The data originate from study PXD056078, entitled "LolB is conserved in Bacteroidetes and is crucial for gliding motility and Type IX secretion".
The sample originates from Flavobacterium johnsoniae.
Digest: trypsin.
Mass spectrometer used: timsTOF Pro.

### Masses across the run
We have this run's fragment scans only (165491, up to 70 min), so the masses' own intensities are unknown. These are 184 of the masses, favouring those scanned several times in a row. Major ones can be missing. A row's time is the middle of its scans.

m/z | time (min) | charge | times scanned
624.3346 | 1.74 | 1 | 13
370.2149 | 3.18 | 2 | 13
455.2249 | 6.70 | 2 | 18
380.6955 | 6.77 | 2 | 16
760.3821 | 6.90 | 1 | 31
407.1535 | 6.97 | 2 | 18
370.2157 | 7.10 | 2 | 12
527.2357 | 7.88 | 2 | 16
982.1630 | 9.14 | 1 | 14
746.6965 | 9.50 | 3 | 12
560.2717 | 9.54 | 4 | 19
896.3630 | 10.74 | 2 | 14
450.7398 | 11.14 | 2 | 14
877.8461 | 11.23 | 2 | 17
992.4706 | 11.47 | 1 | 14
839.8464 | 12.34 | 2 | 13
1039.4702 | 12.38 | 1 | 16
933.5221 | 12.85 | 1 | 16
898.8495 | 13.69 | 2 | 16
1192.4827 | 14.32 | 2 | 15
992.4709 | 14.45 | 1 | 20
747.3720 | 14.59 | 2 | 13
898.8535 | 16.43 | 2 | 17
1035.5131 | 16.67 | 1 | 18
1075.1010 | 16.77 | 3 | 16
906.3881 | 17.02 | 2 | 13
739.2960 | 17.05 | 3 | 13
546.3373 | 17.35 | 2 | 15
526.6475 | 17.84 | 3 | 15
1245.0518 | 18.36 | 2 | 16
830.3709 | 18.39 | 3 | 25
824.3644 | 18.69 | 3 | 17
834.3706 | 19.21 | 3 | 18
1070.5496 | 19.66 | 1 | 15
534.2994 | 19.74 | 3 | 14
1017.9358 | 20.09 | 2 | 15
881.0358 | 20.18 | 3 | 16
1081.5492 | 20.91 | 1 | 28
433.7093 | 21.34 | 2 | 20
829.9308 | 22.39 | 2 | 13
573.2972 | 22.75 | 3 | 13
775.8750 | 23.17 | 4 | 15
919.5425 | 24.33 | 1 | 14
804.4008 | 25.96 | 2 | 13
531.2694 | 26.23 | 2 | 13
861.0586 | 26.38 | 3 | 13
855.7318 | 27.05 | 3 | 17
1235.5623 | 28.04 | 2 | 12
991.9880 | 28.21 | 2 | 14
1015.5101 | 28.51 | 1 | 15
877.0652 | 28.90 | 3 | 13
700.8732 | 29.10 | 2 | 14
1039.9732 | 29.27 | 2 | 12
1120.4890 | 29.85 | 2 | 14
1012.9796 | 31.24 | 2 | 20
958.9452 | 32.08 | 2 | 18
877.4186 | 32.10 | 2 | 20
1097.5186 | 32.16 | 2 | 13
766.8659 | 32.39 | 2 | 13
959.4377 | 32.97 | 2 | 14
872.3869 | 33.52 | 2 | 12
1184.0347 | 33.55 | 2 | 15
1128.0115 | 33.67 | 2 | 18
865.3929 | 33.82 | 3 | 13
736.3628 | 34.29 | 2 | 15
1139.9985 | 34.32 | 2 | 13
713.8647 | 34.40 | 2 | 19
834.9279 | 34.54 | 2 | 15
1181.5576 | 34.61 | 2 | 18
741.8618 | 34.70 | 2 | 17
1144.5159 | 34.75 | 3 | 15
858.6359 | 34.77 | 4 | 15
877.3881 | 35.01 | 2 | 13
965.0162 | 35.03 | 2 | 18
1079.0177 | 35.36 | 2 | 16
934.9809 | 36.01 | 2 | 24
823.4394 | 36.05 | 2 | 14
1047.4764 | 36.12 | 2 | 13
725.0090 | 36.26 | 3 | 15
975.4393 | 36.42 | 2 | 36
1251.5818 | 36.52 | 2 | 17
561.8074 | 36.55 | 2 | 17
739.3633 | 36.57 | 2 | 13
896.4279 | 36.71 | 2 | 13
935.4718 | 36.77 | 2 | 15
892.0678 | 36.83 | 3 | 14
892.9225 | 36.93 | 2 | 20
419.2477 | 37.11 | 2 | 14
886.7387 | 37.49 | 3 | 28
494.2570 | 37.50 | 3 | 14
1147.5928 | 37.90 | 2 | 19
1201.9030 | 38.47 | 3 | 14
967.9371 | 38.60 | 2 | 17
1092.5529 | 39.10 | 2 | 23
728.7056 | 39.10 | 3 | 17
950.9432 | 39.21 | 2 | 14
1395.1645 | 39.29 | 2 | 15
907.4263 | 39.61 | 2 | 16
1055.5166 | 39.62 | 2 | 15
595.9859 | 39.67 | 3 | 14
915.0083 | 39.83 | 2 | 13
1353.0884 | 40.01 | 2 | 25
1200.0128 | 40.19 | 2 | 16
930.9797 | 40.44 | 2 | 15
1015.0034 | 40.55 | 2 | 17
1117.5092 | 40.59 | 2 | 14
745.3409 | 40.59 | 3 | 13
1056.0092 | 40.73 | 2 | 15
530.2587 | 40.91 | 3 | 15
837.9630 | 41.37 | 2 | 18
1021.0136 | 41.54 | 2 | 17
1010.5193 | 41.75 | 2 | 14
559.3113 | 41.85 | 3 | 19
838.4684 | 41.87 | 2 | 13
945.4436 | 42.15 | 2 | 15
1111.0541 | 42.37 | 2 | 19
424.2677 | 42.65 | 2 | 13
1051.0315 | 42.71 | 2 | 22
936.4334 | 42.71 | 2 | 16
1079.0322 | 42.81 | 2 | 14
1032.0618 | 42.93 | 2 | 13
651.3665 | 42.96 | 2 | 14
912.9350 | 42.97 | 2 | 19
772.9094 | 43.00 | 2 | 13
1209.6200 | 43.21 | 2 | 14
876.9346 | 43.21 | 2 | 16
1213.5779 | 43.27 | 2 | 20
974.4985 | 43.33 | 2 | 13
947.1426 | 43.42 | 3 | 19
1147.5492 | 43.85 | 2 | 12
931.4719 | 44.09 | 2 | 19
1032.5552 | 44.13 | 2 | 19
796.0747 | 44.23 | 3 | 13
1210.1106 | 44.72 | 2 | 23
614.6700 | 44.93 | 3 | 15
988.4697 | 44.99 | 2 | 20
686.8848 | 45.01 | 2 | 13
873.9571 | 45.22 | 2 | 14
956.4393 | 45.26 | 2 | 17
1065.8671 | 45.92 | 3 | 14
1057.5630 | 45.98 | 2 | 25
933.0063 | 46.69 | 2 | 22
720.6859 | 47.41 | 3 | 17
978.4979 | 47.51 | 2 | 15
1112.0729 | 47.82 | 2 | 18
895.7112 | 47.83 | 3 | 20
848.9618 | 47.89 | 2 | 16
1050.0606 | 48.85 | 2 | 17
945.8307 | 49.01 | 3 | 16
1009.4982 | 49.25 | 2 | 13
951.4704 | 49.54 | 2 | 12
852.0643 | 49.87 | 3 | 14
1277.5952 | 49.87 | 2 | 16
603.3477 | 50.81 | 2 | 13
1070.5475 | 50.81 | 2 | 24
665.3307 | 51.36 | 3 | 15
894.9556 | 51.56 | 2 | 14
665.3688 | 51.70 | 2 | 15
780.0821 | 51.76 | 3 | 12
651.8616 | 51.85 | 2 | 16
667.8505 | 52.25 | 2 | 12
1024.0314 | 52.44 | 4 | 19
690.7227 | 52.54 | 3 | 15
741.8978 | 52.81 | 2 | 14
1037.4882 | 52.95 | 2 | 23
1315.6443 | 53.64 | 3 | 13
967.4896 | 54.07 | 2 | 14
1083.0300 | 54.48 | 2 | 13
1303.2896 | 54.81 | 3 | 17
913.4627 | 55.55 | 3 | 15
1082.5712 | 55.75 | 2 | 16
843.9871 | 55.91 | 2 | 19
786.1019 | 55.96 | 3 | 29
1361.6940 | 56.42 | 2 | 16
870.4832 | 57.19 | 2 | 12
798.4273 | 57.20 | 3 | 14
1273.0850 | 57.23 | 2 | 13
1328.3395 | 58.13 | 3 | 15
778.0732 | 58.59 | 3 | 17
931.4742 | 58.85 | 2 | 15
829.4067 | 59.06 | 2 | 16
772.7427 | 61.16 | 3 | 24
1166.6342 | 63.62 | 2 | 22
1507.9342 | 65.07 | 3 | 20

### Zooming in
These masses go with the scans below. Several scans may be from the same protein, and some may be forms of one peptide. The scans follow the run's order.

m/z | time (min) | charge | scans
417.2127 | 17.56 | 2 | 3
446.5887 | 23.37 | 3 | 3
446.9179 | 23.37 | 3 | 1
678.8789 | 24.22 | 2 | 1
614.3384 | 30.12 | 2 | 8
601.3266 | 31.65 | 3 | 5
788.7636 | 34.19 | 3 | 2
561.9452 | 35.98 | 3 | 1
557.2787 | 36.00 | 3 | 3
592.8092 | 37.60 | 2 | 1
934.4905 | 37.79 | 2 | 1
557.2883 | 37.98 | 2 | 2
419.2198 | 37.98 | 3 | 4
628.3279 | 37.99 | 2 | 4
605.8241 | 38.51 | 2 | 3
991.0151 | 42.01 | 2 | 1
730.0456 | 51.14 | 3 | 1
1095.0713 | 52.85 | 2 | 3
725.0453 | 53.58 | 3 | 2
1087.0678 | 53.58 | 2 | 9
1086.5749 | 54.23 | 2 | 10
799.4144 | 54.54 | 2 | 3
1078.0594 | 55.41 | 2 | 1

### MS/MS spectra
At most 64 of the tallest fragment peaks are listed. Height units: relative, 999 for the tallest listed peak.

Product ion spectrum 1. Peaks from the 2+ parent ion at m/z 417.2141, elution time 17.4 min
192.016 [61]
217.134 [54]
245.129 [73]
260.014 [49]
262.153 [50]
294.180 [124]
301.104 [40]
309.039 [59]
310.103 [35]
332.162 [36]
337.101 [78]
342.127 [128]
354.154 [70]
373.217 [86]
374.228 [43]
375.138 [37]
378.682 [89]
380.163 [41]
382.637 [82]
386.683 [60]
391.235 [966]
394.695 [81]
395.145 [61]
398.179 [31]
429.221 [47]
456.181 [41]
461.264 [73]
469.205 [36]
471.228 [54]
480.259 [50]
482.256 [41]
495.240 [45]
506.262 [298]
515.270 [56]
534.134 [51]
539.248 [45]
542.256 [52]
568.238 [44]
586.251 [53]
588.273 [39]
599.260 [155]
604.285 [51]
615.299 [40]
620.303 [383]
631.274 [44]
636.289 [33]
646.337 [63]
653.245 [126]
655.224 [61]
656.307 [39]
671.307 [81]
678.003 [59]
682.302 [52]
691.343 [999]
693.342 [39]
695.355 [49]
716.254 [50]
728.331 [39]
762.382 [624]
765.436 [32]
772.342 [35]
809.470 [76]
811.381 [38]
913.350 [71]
Peak assignments:
691.34,y6
391.24,y3
762.38,y7
620.30,y5
506.26,y4
294.18,y2
245.13,int. PF
217.13,int. PF-28
Peptide call: AAANDPFK (confidence 99%)

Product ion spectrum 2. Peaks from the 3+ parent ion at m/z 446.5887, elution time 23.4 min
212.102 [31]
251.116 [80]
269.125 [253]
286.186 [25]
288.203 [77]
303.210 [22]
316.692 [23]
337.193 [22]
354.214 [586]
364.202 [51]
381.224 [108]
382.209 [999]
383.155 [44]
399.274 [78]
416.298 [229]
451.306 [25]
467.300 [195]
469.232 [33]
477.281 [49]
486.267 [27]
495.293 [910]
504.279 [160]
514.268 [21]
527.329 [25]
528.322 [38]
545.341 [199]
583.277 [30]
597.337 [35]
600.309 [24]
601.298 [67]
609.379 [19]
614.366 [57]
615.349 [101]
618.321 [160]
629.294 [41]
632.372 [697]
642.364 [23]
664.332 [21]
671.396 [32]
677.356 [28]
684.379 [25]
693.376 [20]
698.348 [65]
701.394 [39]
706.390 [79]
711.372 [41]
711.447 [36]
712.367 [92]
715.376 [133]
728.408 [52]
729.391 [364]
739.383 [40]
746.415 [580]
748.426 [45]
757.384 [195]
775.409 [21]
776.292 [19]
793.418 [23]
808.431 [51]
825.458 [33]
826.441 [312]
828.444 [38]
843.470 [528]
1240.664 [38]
Peak assignments:
382.21,b4
495.29,b5
632.37,y5
354.21,a4
746.42,y6
843.47,y7
729.39,y6-17
826.44,y7-17
269.13,b3
416.30,y3
545.34,y4
467.30,a5
615.35,y5-17
251.12,b3-18
706.39,b7
399.27,y3-17
614.37,y5-18
728.41,y6-18
364.20,b4-18
477.28,b5-18
825.46,y7-18
212.10,b2
486.27,int. SELR
527.33,y4-18
286.19,y2-17
793.42,b8
316.69,y5^2
303.21,y2
775.41,b8-18
Peptide call: QT[-18.0106]GILPNSELRK (confidence 85%)

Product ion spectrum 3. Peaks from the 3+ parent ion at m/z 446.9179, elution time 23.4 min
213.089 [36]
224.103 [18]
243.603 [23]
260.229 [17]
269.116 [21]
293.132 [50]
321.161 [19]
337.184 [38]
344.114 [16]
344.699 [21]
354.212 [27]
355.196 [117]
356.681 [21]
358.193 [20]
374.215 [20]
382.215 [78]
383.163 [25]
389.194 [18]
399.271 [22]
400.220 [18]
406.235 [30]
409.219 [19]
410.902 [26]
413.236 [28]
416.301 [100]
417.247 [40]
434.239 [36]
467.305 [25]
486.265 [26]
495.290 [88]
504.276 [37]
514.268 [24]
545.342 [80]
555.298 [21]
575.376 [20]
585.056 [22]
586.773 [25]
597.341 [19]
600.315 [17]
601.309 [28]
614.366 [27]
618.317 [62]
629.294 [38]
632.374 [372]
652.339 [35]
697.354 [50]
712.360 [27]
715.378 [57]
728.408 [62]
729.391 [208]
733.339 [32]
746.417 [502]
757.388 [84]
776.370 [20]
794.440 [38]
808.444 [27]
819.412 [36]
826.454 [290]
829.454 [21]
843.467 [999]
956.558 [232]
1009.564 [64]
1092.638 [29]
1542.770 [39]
Compared with scan 2, the neutral mass is about 0.99 Da heavier. The peaks in common include that scan's y3, y4, y5, y6 and y7. Shifted by that mass: scan 2's b2 to 213.09.
Peak assignments:
843.47,y7
746.42,y6
632.37,y5
826.45,y7-17
956.56,y8
729.39,y6-17
416.30,y3
545.34,y4
728.41,y6-18
213.09,b2
413.24,y7-18^2
614.37,y11^2
399.27,y3-17
Peptide call: [-17.0265]-QTGILPNSELRK (confidence 99%)

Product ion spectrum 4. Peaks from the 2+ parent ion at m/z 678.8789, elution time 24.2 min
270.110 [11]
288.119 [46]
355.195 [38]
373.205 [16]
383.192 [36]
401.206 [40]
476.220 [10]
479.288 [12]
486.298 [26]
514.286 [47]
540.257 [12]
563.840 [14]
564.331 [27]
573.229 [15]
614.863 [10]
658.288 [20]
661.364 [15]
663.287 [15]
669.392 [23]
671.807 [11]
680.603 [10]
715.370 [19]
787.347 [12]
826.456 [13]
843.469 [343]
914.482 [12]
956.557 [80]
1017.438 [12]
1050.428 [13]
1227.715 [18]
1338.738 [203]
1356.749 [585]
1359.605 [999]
Relative to scan 2, this peptide measures about 19.00 Da heavier. The peaks in common include scan 2's y7. Moved by the same mass: that scan's b3 to 288.12, b4 to 401.21, b5 to 514.29.
Peak assignments:
1356.75,prec
843.47,y7
956.56,y8
514.29,b5
288.12,b3
401.21,b4
383.19,b4-18
486.30,a5
1227.72,y11
563.84,y10^2
826.46,y7-17
270.11,b3-18
Peptide call: Q[+0.9840]TGILPNSELRK (confidence 90%)

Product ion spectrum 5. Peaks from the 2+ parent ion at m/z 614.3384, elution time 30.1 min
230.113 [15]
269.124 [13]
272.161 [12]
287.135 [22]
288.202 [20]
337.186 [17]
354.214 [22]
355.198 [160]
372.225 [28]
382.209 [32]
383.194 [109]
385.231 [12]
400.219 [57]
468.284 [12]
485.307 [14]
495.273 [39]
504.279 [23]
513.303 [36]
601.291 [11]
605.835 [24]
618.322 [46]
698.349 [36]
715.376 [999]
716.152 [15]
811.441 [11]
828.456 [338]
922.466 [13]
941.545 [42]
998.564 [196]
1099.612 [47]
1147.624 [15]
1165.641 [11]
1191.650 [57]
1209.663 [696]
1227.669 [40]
Peak assignments:
715.38,y6
828.46,y7
998.56,y9
383.19,b4-17
400.22,b4
1099.61,y10
618.32,y5
941.55,y8
1227.67,prec
698.35,y6-17
513.30,b5
382.21,b4-18
372.23,a4
504.28,y4
287.14,b3
288.20,y2
230.11,b2
485.31,a5
269.12,b3-18
922.47,b9-18
272.16,int. TGI
601.29,y5-17
Peptide call: QTGILPNSELR (confidence 99%)

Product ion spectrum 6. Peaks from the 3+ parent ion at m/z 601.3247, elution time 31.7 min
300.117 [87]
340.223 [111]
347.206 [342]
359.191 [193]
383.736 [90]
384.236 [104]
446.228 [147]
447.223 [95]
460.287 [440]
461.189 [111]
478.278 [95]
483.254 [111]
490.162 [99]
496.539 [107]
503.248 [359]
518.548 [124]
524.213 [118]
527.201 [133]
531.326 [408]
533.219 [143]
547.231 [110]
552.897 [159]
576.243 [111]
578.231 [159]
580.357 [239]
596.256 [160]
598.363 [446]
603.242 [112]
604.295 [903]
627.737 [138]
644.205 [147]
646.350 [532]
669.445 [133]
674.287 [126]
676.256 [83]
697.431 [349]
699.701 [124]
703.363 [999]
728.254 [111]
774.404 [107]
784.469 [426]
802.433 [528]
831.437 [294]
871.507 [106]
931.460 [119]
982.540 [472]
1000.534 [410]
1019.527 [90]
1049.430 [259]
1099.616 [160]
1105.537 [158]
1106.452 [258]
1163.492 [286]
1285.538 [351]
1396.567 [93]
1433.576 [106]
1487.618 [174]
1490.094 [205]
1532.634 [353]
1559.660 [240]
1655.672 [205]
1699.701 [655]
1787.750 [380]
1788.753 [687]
Peak assignments:
703.36,y7
604.30,y6
802.43,y8
982.54,b10-18
598.36,b6
784.47,b8
1000.53,b10
503.25,y5
697.43,b7
580.36,b6-18
359.19,y3
1099.62,b11
1105.54,y11
446.23,y4
669.45,a7
931.46,y9
871.51,b9
384.24,b4
383.74,b8-18^2
300.12,int. SPD
Peptide call: RGLGITVSSEVVTGSPDK (confidence 99%)

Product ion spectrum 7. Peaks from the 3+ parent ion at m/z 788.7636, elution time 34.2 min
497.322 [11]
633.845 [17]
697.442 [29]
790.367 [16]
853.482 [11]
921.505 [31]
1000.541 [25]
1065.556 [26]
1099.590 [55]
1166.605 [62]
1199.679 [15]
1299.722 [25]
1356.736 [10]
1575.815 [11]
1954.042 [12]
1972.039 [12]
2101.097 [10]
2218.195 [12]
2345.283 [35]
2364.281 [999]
Compared with scan 6, this peptide measures about 562.32 Da heavier. The peaks in common include that scan's b7 and b10. Shifted by that mass: that scan's y3 to 921.51 (y8 here), y5 to 1065.56 (y10 here), y6 to 1166.61 (y11 here).
Peak assignments:
2364.28,prec
1166.61,y11
1099.59,b11
921.51,y8
697.44,b7
1065.56,y10
1299.72,b13
1000.54,b10
1954.04,b20-18
1972.04,b20
2218.20,b22
853.48,b9-18
497.32,b5
1356.74,b14
2101.10,b21-18
Peptide call: RGLGITVSSEVVTGSPDKSTFVK (confidence 90%)

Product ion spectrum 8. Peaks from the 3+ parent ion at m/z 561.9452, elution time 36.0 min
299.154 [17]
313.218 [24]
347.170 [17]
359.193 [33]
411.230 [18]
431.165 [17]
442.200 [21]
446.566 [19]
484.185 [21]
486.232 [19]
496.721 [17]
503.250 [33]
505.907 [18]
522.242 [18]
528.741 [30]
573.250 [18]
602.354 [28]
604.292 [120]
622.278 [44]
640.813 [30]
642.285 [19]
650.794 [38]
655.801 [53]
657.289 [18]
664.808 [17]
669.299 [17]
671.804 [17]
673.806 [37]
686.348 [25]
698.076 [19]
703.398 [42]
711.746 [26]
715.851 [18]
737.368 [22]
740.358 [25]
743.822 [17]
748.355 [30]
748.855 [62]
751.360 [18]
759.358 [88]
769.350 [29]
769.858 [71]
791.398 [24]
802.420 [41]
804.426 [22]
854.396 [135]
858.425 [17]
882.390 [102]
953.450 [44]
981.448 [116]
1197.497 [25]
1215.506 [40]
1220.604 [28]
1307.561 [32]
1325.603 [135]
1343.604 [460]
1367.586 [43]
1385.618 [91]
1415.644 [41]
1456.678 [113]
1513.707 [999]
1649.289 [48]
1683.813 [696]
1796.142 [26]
Against scan 6, the neutral mass is about 118.14 Da lighter. Shared peaks include that scan's y3, y5, y6 and y8. Shifted by that mass: scan 6's b10 to 882.39 (b9 here).
Peak assignments:
1513.71,y15
1683.81,prec
1343.60,y13
854.40,a9
1325.60,y13-18
604.29,y6
981.45,b10
1456.68,y14
882.39,b9
748.86,y15-17^2
802.42,y8
503.25,y5
359.19,y3
528.74,y10^2
748.36,y15-18^2
1220.60,b13-18
686.35,y7-17
486.23,y14^3
Peptide call: GLGITVSSEVVTGSPDK with a potassium ion in place of a proton (+37.956 Da); the site is not settled (confidence 90%)

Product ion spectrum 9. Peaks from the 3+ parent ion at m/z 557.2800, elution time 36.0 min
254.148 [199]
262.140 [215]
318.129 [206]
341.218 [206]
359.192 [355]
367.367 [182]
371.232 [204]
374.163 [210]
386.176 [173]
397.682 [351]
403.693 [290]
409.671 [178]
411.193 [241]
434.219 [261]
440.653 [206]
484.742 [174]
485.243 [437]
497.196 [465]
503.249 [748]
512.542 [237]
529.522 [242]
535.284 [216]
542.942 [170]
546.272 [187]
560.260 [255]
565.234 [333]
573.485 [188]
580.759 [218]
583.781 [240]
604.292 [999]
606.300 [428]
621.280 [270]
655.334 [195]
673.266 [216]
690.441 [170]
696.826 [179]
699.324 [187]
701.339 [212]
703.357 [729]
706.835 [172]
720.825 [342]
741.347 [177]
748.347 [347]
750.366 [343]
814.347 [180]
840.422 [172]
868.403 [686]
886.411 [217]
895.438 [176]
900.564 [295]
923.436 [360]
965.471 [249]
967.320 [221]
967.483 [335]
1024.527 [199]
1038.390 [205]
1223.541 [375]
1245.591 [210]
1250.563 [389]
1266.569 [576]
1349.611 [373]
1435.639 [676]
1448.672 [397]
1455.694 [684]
Compared with scan 8, this peptide measures about 14.00 Da lighter. The peaks in common include scan 8's y3, y5 and y6. Shifted by that mass: that scan's b9 to 868.40.
Peak assignments:
604.29,y6
503.25,y5
703.36,y7
868.40,b9
485.24,y5-18
359.19,y3
750.37,y15^2
967.48,b10
262.14,y2
341.22,b4
371.23,int. GITV
741.35,y15-18^2
Peptide call: GLGITVSSEVVTGSPDK with an aluminium ion in place of three protons (+23.958 Da); the site is not settled (confidence 90%)

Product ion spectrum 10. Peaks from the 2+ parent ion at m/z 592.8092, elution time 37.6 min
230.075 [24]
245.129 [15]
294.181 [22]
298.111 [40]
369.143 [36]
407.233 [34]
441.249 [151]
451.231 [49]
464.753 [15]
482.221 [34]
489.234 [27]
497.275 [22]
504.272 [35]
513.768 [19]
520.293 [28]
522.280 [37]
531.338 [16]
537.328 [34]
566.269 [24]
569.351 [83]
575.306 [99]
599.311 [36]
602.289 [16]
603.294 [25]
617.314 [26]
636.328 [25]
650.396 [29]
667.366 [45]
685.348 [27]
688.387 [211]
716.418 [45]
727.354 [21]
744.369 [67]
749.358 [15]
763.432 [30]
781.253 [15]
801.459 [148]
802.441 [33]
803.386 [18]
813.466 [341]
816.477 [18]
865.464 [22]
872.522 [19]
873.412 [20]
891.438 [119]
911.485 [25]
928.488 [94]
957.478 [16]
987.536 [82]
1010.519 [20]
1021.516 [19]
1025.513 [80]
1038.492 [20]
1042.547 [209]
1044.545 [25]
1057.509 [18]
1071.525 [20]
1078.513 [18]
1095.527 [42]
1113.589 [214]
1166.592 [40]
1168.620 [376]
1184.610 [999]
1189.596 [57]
Peak assignments:
1184.61,prec
813.47,y6
1113.59,y9
1042.55,y8
441.25,y3
891.44,b8
928.49,y7
569.35,y4
1025.51,y8-17
744.37,b7
667.37,int. PFKFF
716.42,y5
407.23,y6^2
520.29,int. PFKF
294.18,y2
727.35,b7-17
1038.49,b9
873.41,b8-18
464.75,y7^2
Peptide call: AANDPFKFFK (confidence 99%)

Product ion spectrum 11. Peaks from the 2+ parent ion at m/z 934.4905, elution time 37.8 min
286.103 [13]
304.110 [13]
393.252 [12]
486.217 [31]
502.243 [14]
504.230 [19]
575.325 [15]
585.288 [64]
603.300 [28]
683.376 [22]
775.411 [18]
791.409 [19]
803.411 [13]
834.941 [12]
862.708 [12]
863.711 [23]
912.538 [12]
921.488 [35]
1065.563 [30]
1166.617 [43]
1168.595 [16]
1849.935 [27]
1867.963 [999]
Against scan 7, this peptide measures about 496.30 Da lighter. Shared peaks include that scan's y8, y10 and y11. Moved by the same mass: scan 7's b10 to 504.23 (b5 here), b11 to 603.30 (b6 here), b13 to 803.41 (b8 here).
Peak assignments:
1867.96,prec
585.29,b6-18
1166.62,y11
921.49,y8
486.22,b5-18
1065.56,y10
603.30,b6
504.23,b5
803.41,b8
393.25,y3
Peptide call: TVSSEVVTGSPDKSTFVK (confidence 90%)

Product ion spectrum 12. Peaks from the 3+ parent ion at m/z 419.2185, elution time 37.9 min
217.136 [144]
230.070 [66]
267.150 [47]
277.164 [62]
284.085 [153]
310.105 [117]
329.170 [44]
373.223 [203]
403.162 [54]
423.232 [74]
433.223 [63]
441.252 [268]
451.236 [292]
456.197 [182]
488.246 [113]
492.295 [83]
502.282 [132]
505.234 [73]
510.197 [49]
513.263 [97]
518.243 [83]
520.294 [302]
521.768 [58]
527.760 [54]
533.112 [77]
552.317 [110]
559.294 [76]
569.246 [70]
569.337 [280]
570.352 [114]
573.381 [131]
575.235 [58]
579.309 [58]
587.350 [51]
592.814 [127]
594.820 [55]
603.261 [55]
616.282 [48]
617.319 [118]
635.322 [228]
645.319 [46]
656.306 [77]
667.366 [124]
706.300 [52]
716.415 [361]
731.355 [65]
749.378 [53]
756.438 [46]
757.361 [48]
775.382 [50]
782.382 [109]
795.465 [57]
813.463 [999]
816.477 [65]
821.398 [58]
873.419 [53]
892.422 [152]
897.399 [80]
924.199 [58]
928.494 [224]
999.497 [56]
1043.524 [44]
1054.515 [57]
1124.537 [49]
Relative to scan 10, this peptide measures about 71.03 Da heavier. The peaks in common include scan 10's y3, y4, y5, y6 and y7.
Peak assignments:
813.46,y6
716.42,y5
520.29,int. PFKF
569.34,y4
441.25,y3
928.49,y7
373.22,int. PFK
592.81,y10^2
667.37,int. PFKFF
552.32,y4-17
513.26,y8-17^2
521.77,y8^2
Peptide call: AAANDPFKFFK (confidence 99%)

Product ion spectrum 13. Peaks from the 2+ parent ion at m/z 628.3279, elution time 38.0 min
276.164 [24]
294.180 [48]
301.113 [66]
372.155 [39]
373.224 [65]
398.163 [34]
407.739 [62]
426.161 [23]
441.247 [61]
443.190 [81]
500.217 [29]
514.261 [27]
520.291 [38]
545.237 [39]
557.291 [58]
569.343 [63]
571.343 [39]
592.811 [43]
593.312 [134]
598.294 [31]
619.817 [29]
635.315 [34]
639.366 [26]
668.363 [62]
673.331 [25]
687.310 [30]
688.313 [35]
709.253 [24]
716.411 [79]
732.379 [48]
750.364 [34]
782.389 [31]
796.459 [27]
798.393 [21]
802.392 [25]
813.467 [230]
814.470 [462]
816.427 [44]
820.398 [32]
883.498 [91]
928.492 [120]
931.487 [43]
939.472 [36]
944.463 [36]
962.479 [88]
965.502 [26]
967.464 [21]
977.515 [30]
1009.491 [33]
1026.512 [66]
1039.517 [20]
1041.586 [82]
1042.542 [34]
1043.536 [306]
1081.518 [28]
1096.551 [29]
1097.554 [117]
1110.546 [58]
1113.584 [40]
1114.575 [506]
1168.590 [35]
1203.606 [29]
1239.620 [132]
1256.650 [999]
Same neutral mass as scan 12, at another charge and at about the same time. Shared peaks include that scan's y3, y4, y5, y6, y7 and y10^2.
Peak assignments:
813.47,y6
928.49,y7
962.48,b9
443.19,b5
716.41,y5
301.11,int. AND
373.22,int. PFK
569.34,y4
441.25,y3
557.29,y9^2
294.18,y2
592.81,y10^2
1113.58,y9
372.16,int. AAND
520.29,int. PFKF
944.46,b9-18
1042.54,y8
687.31,b7
1096.55,y9-17
619.82,prec-17^2
426.16,b5-17
798.39,b8-17
Peptide call: AAANDPFKFFK (confidence 99%)

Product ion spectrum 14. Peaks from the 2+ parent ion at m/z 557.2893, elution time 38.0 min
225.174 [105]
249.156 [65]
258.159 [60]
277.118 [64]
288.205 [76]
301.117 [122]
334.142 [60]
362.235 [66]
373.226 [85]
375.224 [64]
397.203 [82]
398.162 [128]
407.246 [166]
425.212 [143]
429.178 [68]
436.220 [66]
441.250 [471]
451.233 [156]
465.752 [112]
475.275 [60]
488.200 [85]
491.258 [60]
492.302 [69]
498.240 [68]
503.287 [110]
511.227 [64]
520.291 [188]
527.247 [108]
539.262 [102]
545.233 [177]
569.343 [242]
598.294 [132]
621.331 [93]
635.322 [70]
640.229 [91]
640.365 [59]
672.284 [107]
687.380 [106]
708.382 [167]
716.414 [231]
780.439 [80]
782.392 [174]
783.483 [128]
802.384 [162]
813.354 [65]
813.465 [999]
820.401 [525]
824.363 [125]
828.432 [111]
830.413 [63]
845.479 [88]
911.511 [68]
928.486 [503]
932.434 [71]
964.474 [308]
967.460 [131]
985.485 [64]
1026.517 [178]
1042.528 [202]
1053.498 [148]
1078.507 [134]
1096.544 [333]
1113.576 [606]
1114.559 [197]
Relative to scan 10, this peptide measures about 71.04 Da lighter. Shared peaks include scan 10's y3, y4, y5, y6, y7 and y8. Moved by the same mass: scan 10's b8 to 820.40 (b7 here), b9 to 967.46 (b8 here).
Peak assignments:
813.47,y6
1113.58,prec
820.40,b7
928.49,y7
441.25,y3
569.34,y4
716.41,y5
1042.53,y8
520.29,int. PFKF
545.23,b5
802.38,b7-18
967.46,b8
398.16,b4
301.12,b3
Peptide call: ANDPFKFFK (confidence 99%)

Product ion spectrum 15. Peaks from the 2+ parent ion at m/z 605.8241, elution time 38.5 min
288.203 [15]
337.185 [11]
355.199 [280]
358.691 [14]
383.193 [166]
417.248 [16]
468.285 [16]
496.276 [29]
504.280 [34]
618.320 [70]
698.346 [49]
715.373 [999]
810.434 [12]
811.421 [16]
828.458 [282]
Relative to scan 5, the neutral mass is about 17.03 Da lighter. Shared peaks include that scan's y2, y4, y5, y6 and y7. Moved by the same mass: that scan's b4 to 383.19, b5 to 496.28.
Peak assignments:
715.37,y6
828.46,y7
355.20,a4
383.19,b4
618.32,y5
698.35,y6-17
504.28,y4
496.28,b5
468.29,a5
417.25,y3
288.20,y2
Peptide call: [-17.0265]-QTGILPNSELR (confidence 99%)

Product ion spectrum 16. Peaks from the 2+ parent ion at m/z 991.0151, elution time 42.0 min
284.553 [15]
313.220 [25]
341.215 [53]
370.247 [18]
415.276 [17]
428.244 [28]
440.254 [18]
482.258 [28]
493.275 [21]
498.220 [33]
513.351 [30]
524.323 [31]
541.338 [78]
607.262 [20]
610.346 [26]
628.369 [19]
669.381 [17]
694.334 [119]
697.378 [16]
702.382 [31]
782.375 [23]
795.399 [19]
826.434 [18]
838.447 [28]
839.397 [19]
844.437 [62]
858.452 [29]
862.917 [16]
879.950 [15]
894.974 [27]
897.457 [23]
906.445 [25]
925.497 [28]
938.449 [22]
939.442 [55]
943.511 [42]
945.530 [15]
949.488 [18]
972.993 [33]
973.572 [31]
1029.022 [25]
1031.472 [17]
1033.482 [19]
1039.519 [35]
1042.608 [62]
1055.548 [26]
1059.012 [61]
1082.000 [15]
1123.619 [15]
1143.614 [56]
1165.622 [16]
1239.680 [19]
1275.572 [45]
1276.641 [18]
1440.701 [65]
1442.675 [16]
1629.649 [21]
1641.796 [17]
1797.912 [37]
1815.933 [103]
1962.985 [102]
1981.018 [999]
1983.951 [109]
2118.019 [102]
Peak assignments:
1981.02,prec
694.33,y6
1815.93,b19
541.34,b6
1440.70,y14
844.44,b9
1143.61,b12
939.44,y9
341.22,b4
943.51,b10
1797.91,b19-18
925.50,b10-18
482.26,y4
610.35,b7-18
897.46,y18-17^2
628.37,b7
826.43,b9-18
697.38,b8-18
Peptide call: GLGITVSSEVVTGSPDKSTF (confidence 99%)

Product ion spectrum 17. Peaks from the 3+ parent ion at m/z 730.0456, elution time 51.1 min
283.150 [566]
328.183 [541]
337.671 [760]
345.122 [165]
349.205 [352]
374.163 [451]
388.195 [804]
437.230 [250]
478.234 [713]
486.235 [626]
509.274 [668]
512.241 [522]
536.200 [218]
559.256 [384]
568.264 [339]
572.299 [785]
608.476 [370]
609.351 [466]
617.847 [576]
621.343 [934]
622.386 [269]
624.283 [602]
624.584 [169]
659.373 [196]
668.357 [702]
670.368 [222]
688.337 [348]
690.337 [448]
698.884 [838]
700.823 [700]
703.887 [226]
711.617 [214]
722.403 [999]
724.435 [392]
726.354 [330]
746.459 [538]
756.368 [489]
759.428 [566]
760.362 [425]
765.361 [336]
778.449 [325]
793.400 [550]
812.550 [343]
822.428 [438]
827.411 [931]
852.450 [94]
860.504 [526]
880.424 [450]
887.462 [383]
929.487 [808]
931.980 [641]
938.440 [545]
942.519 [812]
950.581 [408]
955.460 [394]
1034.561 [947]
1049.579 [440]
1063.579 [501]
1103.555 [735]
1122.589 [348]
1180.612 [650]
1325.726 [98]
Peak assignments:
722.40,y6
698.88,y13^2
572.30,b7
1103.56,y11-17
860.50,y8-18
1049.58,y10
955.46,b10
349.21,y3
Peptide call: GATASALYGYLAGNGVLM[+15.9949]ITTK (confidence 90%)

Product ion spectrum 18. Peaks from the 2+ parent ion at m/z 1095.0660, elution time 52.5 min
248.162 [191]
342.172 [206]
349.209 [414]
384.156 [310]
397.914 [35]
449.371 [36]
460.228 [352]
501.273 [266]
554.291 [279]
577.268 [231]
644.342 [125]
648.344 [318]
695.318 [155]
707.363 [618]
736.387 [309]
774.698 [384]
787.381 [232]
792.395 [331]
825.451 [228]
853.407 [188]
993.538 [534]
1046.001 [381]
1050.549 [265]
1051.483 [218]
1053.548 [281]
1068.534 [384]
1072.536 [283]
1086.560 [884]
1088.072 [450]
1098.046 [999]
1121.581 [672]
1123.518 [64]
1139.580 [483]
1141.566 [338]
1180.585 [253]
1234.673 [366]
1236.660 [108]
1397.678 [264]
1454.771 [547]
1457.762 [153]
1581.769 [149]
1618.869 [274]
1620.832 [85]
Peak assignments:
1086.56,prec-17^2
1121.58,y11
1454.77,y14
993.54,y9
1139.58,b12
349.21,y3
1068.53,b11
1234.67,y12
792.40,b9
384.16,int. YGY
554.29,b7-18
1050.55,y10
248.16,y2
Peptide call: GATASALYGYLAGN[+0.9840]GVLM[+15.9949]ITTK (confidence 70%)

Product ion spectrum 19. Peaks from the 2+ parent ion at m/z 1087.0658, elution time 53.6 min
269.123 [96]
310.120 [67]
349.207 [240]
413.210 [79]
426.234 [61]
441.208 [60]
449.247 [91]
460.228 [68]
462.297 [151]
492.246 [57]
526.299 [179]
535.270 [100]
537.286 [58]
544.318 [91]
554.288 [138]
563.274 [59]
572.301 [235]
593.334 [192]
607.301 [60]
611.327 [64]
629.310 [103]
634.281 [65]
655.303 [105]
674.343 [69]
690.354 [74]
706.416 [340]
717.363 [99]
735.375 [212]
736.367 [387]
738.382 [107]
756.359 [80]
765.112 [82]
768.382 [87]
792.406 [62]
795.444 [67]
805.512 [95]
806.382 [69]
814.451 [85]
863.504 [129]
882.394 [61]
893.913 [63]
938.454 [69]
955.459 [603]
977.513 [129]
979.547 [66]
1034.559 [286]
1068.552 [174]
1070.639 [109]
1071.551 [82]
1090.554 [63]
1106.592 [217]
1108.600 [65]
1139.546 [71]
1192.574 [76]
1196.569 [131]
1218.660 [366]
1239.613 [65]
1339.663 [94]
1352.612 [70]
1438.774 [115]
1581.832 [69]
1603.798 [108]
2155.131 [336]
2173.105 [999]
Relative to scan 17, this peptide measures about 15.00 Da lighter. Recurring here: scan 17's b7, b10 and y3. Moved by the same mass: that scan's y10 to 1034.56.
Peak assignments:
955.46,b10
1218.66,y12
706.42,y6
1034.56,y10
349.21,y3
572.30,b7
735.38,b8
593.33,y5
1068.55,b11
462.30,y4
554.29,b7-18
1438.77,y14
717.36,b8-18
792.41,y15-18^2
441.21,b6-18
Peptide call: GATASALYGYLAGN[+0.9840]GVLMITTK (confidence 50%)

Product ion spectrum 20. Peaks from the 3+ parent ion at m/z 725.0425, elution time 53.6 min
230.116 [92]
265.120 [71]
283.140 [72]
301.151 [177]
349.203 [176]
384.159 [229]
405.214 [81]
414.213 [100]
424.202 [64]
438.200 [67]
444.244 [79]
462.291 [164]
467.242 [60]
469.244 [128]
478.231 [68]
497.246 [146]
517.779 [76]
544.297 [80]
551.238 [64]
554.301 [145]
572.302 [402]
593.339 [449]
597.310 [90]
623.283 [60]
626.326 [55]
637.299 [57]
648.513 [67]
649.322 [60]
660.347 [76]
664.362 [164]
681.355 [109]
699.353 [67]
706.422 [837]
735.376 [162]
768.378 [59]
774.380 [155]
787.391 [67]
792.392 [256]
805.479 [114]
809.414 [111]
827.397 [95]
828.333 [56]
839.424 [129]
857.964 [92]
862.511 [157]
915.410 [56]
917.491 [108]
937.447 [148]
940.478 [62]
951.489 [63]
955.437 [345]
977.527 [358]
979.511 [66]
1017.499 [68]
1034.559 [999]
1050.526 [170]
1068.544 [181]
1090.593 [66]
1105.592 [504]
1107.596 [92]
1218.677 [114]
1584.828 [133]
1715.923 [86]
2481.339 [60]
Against scan 17, this peptide measures about 15.01 Da lighter. Recurring here: that scan's b7 and y3. Shifted by that mass: that scan's y10 to 1034.56.
Peak assignments:
1034.56,y10
706.42,y6
1105.59,y11
593.34,y5
572.30,b7
977.53,y9
955.44,b10
792.39,b9
384.16,int. YGY
1068.54,b11
301.15,b4
349.20,y3
1050.53,b11-18
462.29,y4
735.38,b8
862.51,y8
774.38,b9-18
937.45,b10-18
554.30,b7-18
1584.83,y15-17
1218.68,y12
805.48,y7
230.12,b3
857.96,y16^2
405.21,int. ALYG
544.30,y11-18^2
517.78,y10^2
283.14,b4-18
Peptide call: GATASALYGYLAGN[+0.9840]GVLMITTK (confidence 99%)

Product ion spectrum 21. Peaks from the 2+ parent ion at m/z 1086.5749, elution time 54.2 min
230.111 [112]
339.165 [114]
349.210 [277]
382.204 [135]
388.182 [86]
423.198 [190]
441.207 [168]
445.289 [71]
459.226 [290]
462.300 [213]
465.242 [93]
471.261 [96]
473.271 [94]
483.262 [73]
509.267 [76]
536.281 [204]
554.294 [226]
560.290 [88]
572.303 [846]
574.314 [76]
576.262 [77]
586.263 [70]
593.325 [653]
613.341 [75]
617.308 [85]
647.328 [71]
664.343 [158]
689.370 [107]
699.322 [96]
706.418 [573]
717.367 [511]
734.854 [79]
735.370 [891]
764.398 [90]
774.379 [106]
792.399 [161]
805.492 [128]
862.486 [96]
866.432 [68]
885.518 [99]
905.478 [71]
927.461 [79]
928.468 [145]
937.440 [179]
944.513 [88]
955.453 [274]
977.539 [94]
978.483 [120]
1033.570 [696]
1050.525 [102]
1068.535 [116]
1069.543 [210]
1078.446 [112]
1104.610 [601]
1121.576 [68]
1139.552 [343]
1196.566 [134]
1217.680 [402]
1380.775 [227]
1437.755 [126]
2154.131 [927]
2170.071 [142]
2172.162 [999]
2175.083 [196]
Compared with scan 20, the neutral mass is about 0.97 Da lighter. Shared peaks include scan 20's b9, b10, b11, y3, y4, y5, y6 and y7. Moved by the same mass: scan 20's y10 to 1033.57, y11 to 1104.61, y12 to 1217.68.
Peak assignments:
735.37,b8
572.30,b7
1033.57,y10
593.33,y5
1104.61,y11
706.42,y6
717.37,b8-18
1217.68,y12
1139.55,b12
459.23,b6
349.21,y3
955.45,b10
1380.78,y13
554.29,b7-18
462.30,y4
937.44,b10-18
441.21,b6-18
792.40,b9
805.49,y7
1437.76,y14
1068.54,b11
230.11,b3
774.38,b9-18
1050.53,b11-18
764.40,a9
388.18,b5
927.46,a10
1121.58,b12-18
Peptide call: GATASALYGYLAGNGVLMITTK (confidence 99%)

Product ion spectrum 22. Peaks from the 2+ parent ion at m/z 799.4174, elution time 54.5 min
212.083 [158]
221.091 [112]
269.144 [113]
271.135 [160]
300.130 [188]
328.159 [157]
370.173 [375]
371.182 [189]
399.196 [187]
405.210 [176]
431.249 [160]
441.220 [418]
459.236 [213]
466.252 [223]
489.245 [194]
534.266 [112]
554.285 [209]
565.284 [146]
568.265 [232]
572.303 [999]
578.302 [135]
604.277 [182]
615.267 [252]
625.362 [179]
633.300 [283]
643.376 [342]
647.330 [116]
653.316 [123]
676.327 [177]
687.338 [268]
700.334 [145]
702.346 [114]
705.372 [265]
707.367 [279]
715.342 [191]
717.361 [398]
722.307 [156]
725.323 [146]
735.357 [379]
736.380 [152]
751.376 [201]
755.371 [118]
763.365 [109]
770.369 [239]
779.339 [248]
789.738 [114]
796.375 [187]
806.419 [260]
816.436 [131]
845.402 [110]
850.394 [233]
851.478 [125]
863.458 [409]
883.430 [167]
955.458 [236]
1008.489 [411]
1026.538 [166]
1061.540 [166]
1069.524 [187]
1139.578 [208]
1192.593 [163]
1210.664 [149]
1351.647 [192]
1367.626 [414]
Peak assignments:
572.30,b7
863.46,y9
717.36,b8-18
735.36,b8
370.17,b5-18
643.38,y7
955.46,b10
554.29,b7-18
1139.58,b12
300.13,int. AGNG
1026.54,y10
1210.66,y12
Peptide call: GATASALYGYLAGNGVL (confidence 50%)

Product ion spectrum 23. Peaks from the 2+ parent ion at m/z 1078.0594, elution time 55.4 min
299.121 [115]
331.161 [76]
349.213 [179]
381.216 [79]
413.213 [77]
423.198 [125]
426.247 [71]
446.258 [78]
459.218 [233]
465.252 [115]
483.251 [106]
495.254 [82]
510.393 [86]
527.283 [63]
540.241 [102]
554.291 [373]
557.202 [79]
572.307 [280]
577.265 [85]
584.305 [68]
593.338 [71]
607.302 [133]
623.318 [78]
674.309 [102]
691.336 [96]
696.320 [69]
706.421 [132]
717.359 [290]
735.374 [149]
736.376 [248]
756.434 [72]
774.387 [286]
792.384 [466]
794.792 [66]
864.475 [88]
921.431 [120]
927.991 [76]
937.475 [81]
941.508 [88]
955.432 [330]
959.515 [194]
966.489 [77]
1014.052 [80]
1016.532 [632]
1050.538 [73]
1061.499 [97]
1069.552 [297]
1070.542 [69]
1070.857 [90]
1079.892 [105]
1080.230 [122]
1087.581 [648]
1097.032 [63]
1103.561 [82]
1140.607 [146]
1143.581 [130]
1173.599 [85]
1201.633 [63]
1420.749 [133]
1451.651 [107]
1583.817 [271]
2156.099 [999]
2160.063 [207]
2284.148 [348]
Relative to scan 21, the neutral mass is about 17.03 Da lighter. Shared peaks include that scan's b6, b7, b8, b9, y3, y5 and y6. Moved by the same mass: scan 21's y10 to 1016.53, y11 to 1087.58, y14 to 1420.75.
Peak assignments:
1087.58,y11
1016.53,y10
792.38,b9
554.29,b7-18
1069.55,prec-17^2
717.36,b8-18
774.39,b9-18
572.31,b7
1583.82,y15
459.22,b6
959.52,y9
349.21,y3
735.37,b8
1420.75,y14
706.42,y6
941.51,y9-18
331.16,int. ATAS
927.99,y18^2
1050.54,b11-18
593.34,y5
1070.54,y11-17
Peptide call: GATASALYGYLAGN[-17.0265]GVLMITTK (confidence 70%)

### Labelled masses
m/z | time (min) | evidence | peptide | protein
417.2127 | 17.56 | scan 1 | AAANDPFK | SusC-like TonB-dependent receptor (A5FMY7)
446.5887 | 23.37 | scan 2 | QT[-18.0106]GILPNSELRK | SusC-like TonB-dependent receptor (A5FMY7)
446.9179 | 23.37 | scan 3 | [-17.0265]-QTGILPNSELRK | SusC-like TonB-dependent receptor (A5FMY7)
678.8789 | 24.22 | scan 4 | Q[+0.9840]TGILPNSELRK | SusC-like TonB-dependent receptor (A5FMY7)
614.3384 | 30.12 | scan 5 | QTGILPNSELR | SusC-like TonB-dependent receptor (A5FMY7)
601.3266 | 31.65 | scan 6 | RGLGITVSSEVVTGSPDK | SusC-like TonB-dependent receptor (A5FMY7)
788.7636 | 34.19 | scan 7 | RGLGITVSSEVVTGSPDKSTFVK | SusC-like TonB-dependent receptor (A5FMY7)
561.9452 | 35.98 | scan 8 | GLGITVSSEVVTGSPDK with a potassium ion in place of a proton (+37.956 Da) (unlocalised) | SusC-like TonB-dependent receptor (A5FMY7)
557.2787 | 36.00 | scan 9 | GLGITVSSEVVTGSPDK and an aluminium ion in place of three protons (+23.958 Da), position not fixed by the fragments | SusC-like TonB-dependent receptor (A5FMY7)
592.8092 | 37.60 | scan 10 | AANDPFKFFK | SusC-like TonB-dependent receptor (A5FMY7)
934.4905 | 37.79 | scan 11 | TVSSEVVTGSPDKSTFVK | SusC-like TonB-dependent receptor (A5FMY7)
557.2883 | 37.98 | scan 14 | ANDPFKFFK | SusC-like TonB-dependent receptor (A5FMY7)
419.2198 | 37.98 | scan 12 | AAANDPFKFFK | SusC-like TonB-dependent receptor (A5FMY7)
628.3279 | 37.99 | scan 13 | AAANDPFKFFK | SusC-like TonB-dependent receptor (A5FMY7)
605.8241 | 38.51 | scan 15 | [-17.0265]-QTGILPNSELR | SusC-like TonB-dependent receptor (A5FMY7)
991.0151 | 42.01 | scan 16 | GLGITVSSEVVTGSPDKSTF | SusC-like TonB-dependent receptor (A5FMY7)
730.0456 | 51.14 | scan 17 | GATASALYGYLAGNGVLM[+15.9949]ITTK | SusC-like TonB-dependent receptor (A5FMY7)
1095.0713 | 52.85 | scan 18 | GATASALYGYLAGN[+0.9840]GVLM[+15.9949]ITTK (uncertain) | SusC-like TonB-dependent receptor (A5FMY7), if the peptide is right
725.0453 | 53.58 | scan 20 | GATASALYGYLAGN[+0.9840]GVLMITTK | SusC-like TonB-dependent receptor (A5FMY7)
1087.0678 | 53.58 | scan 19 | GATASALYGYLAGN[+0.9840]GVLMITTK (uncertain) | SusC-like TonB-dependent receptor (A5FMY7), if the peptide is right
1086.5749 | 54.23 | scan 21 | GATASALYGYLAGNGVLMITTK | SusC-like TonB-dependent receptor (A5FMY7)
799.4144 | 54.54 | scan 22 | GATASALYGYLAGNGVL (only a guess) | SusC-like TonB-dependent receptor (A5FMY7), if the peptide is right
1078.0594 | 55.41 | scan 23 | GATASALYGYLAGN[-17.0265]GVLMITTK (uncertain) | SusC-like TonB-dependent receptor (A5FMY7), if the peptide is right

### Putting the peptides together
- Scans 1, 2, 3, 4, 5, 6, 7, 8, 9, 10, 11, 12, 13, 14, 15, 16, 17, 20 and 21: 12 peptides of SusC-like TonB-dependent receptor (Fjoh_0403, A5FMY7). These scans cover residues 230-251, 257-279, 348-358 and 387-398 of its 1083 residues. Scans 18, 19, 22 and 23 may belong here too.